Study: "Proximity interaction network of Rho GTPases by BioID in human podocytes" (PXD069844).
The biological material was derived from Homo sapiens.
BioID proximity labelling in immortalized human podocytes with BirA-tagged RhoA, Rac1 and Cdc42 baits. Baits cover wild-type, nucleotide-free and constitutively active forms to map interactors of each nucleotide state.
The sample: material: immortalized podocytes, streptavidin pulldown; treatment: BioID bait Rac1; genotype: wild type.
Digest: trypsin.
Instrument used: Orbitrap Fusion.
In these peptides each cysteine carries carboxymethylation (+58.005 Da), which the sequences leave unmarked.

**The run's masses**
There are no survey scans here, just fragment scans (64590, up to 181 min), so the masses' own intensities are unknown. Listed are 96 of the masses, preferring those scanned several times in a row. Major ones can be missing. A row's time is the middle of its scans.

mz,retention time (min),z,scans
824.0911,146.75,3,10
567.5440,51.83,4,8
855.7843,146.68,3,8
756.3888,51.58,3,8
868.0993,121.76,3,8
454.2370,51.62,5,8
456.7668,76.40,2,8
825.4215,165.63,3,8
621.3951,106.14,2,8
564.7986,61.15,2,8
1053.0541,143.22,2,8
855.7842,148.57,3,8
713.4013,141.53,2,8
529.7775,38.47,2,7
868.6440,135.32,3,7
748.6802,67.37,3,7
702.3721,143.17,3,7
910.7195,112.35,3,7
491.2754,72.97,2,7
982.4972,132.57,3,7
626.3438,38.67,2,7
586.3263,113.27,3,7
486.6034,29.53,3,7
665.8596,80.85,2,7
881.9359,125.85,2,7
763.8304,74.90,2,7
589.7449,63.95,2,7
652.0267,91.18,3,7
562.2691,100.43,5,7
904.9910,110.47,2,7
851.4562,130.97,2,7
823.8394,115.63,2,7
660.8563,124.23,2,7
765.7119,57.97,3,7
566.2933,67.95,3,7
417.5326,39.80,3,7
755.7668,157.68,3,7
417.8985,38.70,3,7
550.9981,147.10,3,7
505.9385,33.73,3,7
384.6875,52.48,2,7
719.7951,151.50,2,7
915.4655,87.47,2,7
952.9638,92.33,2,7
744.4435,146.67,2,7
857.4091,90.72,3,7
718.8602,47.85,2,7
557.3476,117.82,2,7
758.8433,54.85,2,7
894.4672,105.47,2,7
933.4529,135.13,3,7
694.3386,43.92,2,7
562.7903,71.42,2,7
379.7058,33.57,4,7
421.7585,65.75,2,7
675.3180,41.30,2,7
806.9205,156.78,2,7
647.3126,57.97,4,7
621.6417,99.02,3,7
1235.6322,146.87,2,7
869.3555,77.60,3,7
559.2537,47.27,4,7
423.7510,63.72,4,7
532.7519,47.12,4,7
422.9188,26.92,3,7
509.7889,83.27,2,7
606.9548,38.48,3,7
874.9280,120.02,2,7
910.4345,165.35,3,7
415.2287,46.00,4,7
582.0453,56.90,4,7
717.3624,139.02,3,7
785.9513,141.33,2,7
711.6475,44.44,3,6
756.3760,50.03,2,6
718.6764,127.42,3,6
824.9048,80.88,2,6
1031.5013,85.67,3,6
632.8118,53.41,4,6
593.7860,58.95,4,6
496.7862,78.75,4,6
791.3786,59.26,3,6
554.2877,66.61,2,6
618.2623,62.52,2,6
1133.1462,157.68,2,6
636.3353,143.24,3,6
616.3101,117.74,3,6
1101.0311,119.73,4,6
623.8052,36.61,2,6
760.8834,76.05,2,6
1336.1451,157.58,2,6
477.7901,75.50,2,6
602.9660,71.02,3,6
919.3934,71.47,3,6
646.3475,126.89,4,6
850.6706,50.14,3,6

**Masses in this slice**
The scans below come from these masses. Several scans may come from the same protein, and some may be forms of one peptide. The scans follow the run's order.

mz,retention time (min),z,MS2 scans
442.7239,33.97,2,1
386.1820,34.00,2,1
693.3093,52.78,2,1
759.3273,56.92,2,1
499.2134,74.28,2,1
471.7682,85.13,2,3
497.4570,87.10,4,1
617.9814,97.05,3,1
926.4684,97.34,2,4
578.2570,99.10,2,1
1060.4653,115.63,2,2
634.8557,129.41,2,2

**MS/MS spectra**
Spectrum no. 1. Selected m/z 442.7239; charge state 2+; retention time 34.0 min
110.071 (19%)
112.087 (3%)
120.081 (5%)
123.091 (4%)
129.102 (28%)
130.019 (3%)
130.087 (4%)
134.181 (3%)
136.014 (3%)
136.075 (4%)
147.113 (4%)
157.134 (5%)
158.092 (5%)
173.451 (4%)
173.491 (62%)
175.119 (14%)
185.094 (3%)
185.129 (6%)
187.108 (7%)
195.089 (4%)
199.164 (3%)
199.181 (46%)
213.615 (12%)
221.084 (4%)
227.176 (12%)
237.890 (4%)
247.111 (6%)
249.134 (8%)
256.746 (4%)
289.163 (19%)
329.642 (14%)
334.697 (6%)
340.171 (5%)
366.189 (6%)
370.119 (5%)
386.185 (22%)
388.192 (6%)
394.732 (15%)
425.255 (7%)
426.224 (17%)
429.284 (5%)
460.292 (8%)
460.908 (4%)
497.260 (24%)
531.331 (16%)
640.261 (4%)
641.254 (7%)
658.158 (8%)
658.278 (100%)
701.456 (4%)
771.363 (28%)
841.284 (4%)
Candidate sequences:
1. ILCAHGGR [near certain, 99%]
Protein: Zinc finger CCCH-type antiviral protein 1 (ZC3HAV1, Q7Z2W4)
Ions assigned: 110.071 is immonium H, 112.087 is immonium R-NH3, 158.092 is y1-NH3, 175.119 is y1, 195.089 is HG internal, 199.181 is a2, 213.615 is y4 2+, 227.176 is b2, 249.134 is y5 2+, 289.163 is y3, 329.642 is y6 2+, 370.119 is CAH internal, 386.185 is y7 2+, 388.192 is b3, 426.224 is y4, 497.260 is y5, 641.254 is y6-NH3, 658.278 is y6, 771.363 is y7

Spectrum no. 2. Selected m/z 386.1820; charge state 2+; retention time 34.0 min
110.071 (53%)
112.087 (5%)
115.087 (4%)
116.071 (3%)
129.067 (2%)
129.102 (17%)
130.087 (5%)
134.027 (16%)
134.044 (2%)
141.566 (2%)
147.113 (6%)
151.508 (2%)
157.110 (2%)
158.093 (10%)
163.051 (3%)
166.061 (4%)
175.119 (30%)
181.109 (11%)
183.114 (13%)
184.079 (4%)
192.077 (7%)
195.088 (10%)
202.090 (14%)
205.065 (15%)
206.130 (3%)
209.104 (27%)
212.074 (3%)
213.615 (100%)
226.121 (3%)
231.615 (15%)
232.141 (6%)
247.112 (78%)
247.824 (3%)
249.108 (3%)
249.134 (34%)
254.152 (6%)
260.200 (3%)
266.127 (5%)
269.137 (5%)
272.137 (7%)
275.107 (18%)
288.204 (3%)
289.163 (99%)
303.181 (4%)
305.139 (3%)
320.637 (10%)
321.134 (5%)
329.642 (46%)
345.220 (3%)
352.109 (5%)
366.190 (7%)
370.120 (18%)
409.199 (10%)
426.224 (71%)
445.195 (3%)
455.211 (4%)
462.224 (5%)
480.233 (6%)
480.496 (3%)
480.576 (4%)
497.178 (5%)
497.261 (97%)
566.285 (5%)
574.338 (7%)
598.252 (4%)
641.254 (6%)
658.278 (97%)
Relative to scan 1, the neutral mass is about 113.08 Da lighter. Shared peaks include scan 1's y1, y3, y4, y4 2+, y5, y5 2+, y6 and y6 2+. Moved by the same mass: scan 1's b3 to 275.107 (b2 here).
Candidate sequences:
1. LCAHGGR [near certain, 99%]
Protein: Zinc finger CCCH-type antiviral protein 1 (ZC3HAV1, Q7Z2W4) (or a close relative)
Ions assigned: 110.071 is immonium H, 112.087 is immonium R-NH3, 157.110 is y1-H2O, 158.093 is y1-NH3, 175.119 is y1, 181.109 is AH-CO internal, 195.088 is HG internal, 209.104 is AH internal, 213.615 is y4 2+, 232.141 is y2, 247.112 is a2, 249.134 is y5 2+, 266.127 is AHG internal, 272.137 is y3-NH3, 275.107 is b2, 289.163 is y3, 329.642 is y6 2+, 370.120 is CAH internal, 409.199 is y4-NH3, 426.224 is y4, 480.233 is y5-NH3, 497.261 is y5, 641.254 is y6-NH3, 658.278 is y6

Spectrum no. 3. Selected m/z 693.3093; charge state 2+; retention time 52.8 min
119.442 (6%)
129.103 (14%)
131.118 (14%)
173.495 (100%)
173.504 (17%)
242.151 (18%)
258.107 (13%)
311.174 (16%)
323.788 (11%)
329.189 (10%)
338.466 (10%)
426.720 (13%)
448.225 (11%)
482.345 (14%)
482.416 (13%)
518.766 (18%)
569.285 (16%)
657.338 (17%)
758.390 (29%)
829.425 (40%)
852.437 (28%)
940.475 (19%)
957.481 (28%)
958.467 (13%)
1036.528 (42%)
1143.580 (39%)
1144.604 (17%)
Candidate sequences:
1. SCTPSPDQISHR [very likely, 90%]
Protein: Zinc finger CCCH-type antiviral protein 1 (ZC3HAV1, Q7Z2W4)
Ions assigned: 426.720 is y7 2+, 518.766 is y9 2+, 569.285 is y10 2+, 852.437 is y7, 1036.528 is y9
Likely interfering peptide: LQSVQATGPSSPGR/2 at m/z 692.86, with 242.151 is b2, 657.338 is y7, 829.425 is y9, 957.481 is y10, 1143.580 is y12

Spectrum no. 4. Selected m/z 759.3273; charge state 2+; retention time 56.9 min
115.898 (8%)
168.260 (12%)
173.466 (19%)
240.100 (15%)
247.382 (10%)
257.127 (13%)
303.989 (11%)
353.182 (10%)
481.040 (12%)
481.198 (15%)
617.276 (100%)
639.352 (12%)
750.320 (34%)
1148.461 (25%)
Candidate sequences:
1. QQICNQQPPCSR [very likely, 90%]
Protein: Zinc finger CCCH-type antiviral protein 1 (ZC3HAV1, Q7Z2W4)
Ions assigned: 240.100 is b2-NH3, 257.127 is b2, 353.182 is b3-NH3, 617.276 is y5, 750.320 is parent-H2O 2+, 1148.461 is y9

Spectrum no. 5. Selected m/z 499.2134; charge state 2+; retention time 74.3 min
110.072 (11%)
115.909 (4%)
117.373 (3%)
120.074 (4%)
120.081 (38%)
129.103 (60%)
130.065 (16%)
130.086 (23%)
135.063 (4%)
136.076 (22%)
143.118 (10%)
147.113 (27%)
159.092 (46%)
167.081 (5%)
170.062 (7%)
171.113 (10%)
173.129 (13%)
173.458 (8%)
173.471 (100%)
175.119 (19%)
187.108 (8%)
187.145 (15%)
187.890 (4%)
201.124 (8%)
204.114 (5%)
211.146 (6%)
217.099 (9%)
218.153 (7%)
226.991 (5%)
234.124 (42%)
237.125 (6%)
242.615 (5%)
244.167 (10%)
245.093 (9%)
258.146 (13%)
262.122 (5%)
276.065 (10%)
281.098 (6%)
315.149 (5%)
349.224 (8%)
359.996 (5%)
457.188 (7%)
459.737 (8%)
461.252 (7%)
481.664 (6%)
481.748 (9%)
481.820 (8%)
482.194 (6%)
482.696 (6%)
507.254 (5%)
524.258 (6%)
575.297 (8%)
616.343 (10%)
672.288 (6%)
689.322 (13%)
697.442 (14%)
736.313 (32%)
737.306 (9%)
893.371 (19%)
Candidate sequences:
1. NFCNWQK [very likely, 90%]
Protein: A disintegrin and metalloproteinase with thrombospondin motifs 1 (ADAMTS1, Q9UHI8)
Ions assigned: 120.081 is immonium F, 129.103 is y1-H2O, 130.086 is y1-NH3, 147.113 is y1, 159.092 is immonium W, 234.124 is a2, 245.093 is b2-NH3, 258.146 is y2-NH3, 262.122 is b2, 461.252 is y3, 575.297 is y4, 736.313 is y5

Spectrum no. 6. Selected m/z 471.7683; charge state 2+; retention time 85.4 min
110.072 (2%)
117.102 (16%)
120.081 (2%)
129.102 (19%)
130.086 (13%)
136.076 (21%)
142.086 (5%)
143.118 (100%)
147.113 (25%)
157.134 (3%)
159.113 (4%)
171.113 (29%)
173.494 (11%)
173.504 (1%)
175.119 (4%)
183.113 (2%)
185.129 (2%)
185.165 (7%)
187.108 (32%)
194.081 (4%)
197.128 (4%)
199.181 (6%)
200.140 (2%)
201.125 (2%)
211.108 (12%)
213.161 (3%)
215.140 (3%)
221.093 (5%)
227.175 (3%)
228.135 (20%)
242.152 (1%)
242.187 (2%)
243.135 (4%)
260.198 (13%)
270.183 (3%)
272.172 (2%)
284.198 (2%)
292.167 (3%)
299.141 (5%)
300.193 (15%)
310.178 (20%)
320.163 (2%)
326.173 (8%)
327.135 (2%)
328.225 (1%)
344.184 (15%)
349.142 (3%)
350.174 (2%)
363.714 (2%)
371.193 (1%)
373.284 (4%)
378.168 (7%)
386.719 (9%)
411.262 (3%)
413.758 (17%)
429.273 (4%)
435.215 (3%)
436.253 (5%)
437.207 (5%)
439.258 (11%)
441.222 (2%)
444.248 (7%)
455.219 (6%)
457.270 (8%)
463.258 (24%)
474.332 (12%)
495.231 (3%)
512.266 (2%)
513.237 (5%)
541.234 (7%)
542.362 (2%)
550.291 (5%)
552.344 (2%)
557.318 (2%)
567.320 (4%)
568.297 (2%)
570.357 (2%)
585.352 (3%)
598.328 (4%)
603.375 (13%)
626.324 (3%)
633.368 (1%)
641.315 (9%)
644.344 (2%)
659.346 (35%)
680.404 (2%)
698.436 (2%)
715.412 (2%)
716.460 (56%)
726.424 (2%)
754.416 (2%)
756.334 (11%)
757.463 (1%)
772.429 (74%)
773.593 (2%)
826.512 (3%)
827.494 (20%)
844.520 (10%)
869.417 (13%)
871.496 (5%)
Candidate sequences: unassigned

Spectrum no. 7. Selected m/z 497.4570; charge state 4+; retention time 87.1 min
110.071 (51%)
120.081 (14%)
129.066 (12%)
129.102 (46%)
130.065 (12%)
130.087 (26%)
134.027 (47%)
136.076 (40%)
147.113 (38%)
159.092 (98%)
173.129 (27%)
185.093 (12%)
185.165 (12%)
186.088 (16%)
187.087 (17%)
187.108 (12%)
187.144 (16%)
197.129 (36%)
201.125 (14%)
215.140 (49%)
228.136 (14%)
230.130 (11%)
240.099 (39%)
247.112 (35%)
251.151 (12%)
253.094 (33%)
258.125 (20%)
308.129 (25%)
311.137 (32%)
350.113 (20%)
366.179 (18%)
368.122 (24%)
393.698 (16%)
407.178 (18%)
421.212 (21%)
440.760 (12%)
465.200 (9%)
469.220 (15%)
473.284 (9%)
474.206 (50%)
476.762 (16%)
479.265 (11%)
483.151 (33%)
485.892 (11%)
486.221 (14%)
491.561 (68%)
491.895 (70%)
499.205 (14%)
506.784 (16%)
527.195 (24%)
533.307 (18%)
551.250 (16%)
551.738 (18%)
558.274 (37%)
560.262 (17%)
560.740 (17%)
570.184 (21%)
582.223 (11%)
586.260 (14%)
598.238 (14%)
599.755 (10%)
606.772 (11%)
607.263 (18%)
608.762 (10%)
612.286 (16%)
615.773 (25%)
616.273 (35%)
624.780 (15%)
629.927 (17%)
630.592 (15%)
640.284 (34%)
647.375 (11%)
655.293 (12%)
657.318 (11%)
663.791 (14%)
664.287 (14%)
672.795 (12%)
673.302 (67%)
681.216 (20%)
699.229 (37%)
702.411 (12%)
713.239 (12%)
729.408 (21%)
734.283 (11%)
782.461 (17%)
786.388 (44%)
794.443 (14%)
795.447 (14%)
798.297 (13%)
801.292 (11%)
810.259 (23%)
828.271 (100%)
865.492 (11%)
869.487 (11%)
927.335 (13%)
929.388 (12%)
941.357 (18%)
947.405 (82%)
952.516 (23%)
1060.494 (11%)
Candidate sequences:
1. VDDHDSEEICLDHLCK [near certain, 99%]
Protein: Zinc finger CCCH-type antiviral protein 1 (ZC3HAV1, Q7Z2W4)
Ions assigned: 110.071 is immonium H, 129.102 is y1-H2O, 130.087 is y1-NH3, 147.113 is y1, 187.108 is a2, 308.129 is y2, 366.179 is LDH internal, 368.122 is DDH internal, 393.698 is y6 2+, 421.212 is y3, 465.200 is y7-H2O 2+, 474.206 is y7 2+, 479.265 is LDHL internal, 483.151 is DDHD internal, 527.195 is CLDH internal, 558.274 is y4, 582.223 is b5, 586.260 is y9-H2O 2+, 629.927 is y15 3+, 655.293 is y5-H2O, 673.302 is y5, 786.388 is y6, 798.297 is b7, 927.335 is b8, 929.388 is y7-H2O, 947.405 is y7, 1060.494 is y8

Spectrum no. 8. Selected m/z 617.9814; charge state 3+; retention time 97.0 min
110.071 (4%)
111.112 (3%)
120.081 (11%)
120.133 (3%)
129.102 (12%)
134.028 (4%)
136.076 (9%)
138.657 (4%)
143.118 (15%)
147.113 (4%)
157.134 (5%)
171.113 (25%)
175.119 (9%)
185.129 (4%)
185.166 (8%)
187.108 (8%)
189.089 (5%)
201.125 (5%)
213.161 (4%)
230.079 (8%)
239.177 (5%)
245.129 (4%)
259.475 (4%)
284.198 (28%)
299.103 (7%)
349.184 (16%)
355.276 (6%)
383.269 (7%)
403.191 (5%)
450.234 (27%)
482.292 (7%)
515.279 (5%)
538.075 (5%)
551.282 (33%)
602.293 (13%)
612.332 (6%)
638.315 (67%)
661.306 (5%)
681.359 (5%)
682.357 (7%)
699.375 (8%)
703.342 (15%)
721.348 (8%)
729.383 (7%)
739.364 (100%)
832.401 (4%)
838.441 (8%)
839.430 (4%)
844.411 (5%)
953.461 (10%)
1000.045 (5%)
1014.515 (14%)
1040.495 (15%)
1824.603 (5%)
Candidate sequences:
1. VALVNDSLSDVTSTTSSR [near certain, 99%]
Protein: Zinc finger CCCH-type antiviral protein 1 (ZC3HAV1, Q7Z2W4)
Ions assigned: 143.118 is a2, 157.134 is AL-CO internal, 171.113 is b2, 175.119 is y1, 185.129 is AL internal, 185.166 is LV-CO internal, 189.089 is TS internal, 201.125 is SL internal, 213.161 is LV internal, 230.079 is ND internal, 245.129 is y2-NH3, 284.198 is b3, 349.184 is y3, 355.276 is a4, 383.269 is b4, 450.234 is y4, 551.282 is y5, 612.332 is b6, 638.315 is y6, 681.359 is b7-H2O, 682.357 is b7-NH3, 699.375 is b7, 721.348 is y7-H2O, 739.364 is y7, 838.441 is y8, 953.461 is y9, 1014.515 is b10, 1040.495 is y10

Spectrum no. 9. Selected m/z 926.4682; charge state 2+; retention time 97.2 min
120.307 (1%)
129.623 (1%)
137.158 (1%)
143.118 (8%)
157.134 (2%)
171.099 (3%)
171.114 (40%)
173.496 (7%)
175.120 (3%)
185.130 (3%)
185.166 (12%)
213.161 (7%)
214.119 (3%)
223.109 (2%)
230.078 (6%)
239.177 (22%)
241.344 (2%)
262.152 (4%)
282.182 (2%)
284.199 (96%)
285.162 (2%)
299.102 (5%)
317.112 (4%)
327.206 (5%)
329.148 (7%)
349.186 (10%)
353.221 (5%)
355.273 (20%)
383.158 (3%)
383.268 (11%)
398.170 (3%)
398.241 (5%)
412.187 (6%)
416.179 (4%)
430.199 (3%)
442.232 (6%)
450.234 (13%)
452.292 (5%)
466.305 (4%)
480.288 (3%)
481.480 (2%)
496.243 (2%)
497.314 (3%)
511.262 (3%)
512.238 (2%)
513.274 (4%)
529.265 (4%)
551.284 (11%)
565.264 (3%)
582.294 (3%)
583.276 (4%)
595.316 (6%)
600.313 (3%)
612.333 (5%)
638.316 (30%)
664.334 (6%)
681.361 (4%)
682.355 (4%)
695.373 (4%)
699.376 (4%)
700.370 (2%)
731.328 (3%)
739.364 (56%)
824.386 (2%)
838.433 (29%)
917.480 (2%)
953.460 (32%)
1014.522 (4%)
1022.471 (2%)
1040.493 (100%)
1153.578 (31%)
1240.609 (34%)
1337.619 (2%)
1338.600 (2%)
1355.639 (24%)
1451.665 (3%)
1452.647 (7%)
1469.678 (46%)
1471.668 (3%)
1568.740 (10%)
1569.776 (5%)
The same neutral mass as scan 8, at another charge and at about the same time. The peaks in common include scan 8's y3, y4, y5, y6, y7, y8, y9 and y10.
Candidate sequences:
1. VALVNDSLSDVTSTTSSR [near certain, 99%]
Protein: Zinc finger CCCH-type antiviral protein 1 (ZC3HAV1, Q7Z2W4)
Ions assigned: 143.118 is a2, 157.134 is AL-CO internal, 171.114 is b2, 175.120 is y1, 185.130 is AL internal, 185.166 is LV-CO internal, 213.161 is LV internal, 214.119 is VN internal, 230.078 is ND internal, 262.152 is y2, 284.199 is b3, 299.102 is NDS-H2O internal, 317.112 is NDS internal, 327.206 is LVN internal, 329.148 is VND internal, 349.186 is y3, 355.273 is a4, 383.268 is b4, 398.241 is ALVN internal, 416.179 is VNDS internal, 430.199 is NDSL internal, 442.232 is LVND internal, 450.234 is y4, 480.288 is b5-NH3, 497.314 is b5, 512.238 is y10-NH3 2+, 551.284 is y5, 595.316 is b6-NH3, 638.316 is y6, 681.361 is b7-H2O, 699.376 is b7, 739.364 is y7, 838.433 is y8, 953.460 is y9, 1014.522 is b10, 1040.493 is y10, 1153.578 is y11, 1240.609 is y12, 1337.619 is y13-H2O, 1338.600 is y13-NH3, 1355.639 is y13, 1451.665 is y14-H2O, 1452.647 is y14-NH3, 1469.678 is y14, 1568.740 is y15

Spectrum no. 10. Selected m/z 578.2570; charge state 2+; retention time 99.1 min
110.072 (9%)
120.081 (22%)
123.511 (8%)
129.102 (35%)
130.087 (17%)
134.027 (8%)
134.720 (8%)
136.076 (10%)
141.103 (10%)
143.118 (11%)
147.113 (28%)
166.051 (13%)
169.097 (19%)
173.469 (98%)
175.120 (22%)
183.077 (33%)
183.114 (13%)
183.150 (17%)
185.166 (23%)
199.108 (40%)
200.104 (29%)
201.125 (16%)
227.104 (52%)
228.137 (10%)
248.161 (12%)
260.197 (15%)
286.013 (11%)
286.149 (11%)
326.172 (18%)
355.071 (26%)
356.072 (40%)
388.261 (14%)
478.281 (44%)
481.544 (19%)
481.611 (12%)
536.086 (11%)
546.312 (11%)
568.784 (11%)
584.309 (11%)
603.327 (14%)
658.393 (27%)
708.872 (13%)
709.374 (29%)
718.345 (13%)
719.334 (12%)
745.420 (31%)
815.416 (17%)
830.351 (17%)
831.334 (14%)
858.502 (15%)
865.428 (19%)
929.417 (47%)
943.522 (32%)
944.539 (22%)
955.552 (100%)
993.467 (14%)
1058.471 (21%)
Candidate sequences:
1. PEVCCFITK [near certain, 99%]
Protein: Zinc finger CCCH-type antiviral protein 1 (ZC3HAV1, Q7Z2W4)
Ions assigned: 120.081 is immonium F, 129.102 is y1-H2O, 130.087 is y1-NH3, 147.113 is y1, 199.108 is a2, 227.104 is b2, 248.161 is y2, 326.172 is b3, 830.351 is y6, 929.417 is y7, 1058.471 is y8

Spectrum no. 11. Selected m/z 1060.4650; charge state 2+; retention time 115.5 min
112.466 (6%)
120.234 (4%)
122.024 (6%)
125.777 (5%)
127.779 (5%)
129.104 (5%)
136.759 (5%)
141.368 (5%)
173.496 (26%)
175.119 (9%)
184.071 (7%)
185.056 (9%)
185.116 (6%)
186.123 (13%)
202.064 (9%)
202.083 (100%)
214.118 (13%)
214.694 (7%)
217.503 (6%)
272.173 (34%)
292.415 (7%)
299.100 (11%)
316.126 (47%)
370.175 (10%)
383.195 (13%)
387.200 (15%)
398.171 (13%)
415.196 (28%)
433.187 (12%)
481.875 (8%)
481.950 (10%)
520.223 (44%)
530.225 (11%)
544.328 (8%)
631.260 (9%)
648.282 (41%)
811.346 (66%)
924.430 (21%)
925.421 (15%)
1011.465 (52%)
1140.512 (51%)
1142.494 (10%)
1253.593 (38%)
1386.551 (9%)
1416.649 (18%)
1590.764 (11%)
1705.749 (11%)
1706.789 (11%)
Candidate sequences:
1. NSNVDSSYLESLYQSCPR [near certain, 99%]
Protein: Zinc finger CCCH-type antiviral protein 1 (ZC3HAV1, Q7Z2W4)
Ions assigned: 175.119 is y1, 184.071 is b2-H2O, 185.056 is b2-NH3, 186.123 is NV-CO internal, 202.083 is b2, 214.118 is NV internal, 272.173 is y2, 299.100 is b3-NH3, 316.126 is b3, 387.200 is a4, 398.171 is b4-NH3, 415.196 is b4, 433.187 is y3, 520.223 is y4, 530.225 is b5, 631.260 is y5-NH3, 648.282 is y5, 811.346 is y6, 924.430 is y7, 1011.465 is y8, 1140.512 is y9, 1253.593 is y10, 1416.649 is y11, 1705.749 is y14

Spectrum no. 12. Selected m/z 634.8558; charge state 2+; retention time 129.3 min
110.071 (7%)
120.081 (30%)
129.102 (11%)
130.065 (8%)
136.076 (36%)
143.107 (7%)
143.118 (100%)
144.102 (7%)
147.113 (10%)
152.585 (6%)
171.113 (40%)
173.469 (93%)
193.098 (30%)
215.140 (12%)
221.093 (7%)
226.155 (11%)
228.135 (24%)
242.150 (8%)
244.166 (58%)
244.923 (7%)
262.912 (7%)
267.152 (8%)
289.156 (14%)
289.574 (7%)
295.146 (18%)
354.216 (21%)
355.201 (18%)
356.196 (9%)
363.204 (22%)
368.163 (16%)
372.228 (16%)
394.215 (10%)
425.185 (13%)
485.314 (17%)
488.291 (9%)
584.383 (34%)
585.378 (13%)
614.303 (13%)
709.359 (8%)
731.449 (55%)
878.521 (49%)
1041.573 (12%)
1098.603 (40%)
Candidate sequences:
1. GIGYFFVLQPK [near certain, 99%]
Protein: A disintegrin and metalloproteinase with thrombospondin motifs 1 (ADAMTS1, Q9UHI8)
Ions assigned: 120.081 is immonium F, 129.102 is y1-H2O, 136.076 is immonium Y, 143.118 is a2, 147.113 is y1, 171.113 is b2, 193.098 is GY-CO internal, 221.093 is GY internal, 226.155 is y2-H2O, 228.135 is b3, 242.150 is LQ internal, 244.166 is y2, 267.152 is FF-CO internal, 295.146 is FF internal, 354.216 is y3-H2O, 355.201 is y3-NH3, 368.163 is GYF internal, 372.228 is y3, 394.215 is FFV internal, 485.314 is y4, 488.291 is FVLQ internal, 584.383 is y5, 731.449 is y6, 878.521 is y7, 1041.573 is y8, 1098.603 is y9

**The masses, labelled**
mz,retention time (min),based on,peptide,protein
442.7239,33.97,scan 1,ILCAHGGR,ZC3HAV1
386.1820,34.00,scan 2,LCAHGGR,ZC3HAV1 (or a close relative)
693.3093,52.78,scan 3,SCTPSPDQISHR,ZC3HAV1
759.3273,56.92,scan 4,QQICNQQPPCSR,ZC3HAV1
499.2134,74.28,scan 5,NFCNWQK,ADAMTS1
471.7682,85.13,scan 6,unknown,-
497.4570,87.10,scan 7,VDDHDSEEICLDHLCK,ZC3HAV1
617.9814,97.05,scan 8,VALVNDSLSDVTSTTSSR,ZC3HAV1
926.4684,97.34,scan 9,VALVNDSLSDVTSTTSSR,ZC3HAV1
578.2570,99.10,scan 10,PEVCCFITK,ZC3HAV1
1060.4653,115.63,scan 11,NSNVDSSYLESLYQSCPR,ZC3HAV1
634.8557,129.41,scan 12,GIGYFFVLQPK,ADAMTS1

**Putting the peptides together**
- Scans 1, 2, 3, 4, 7, 8, 9, 10 and 11: 8 peptides of Zinc finger CCCH-type antiviral protein 1 (ZC3HAV1, Q7Z2W4). These scans cover residues 4-20, 159-170, 271-282, 486-519 and 630-647 of its 902 residues. 1 of the peptides could also come from a close relative.
- Scans 5 and 12: 2 peptides of A disintegrin and metalloproteinase with thrombospondin motifs 1 (ADAMTS1, Q9UHI8). These scans cover residues 331-337 and 666-676 of its 967 residues.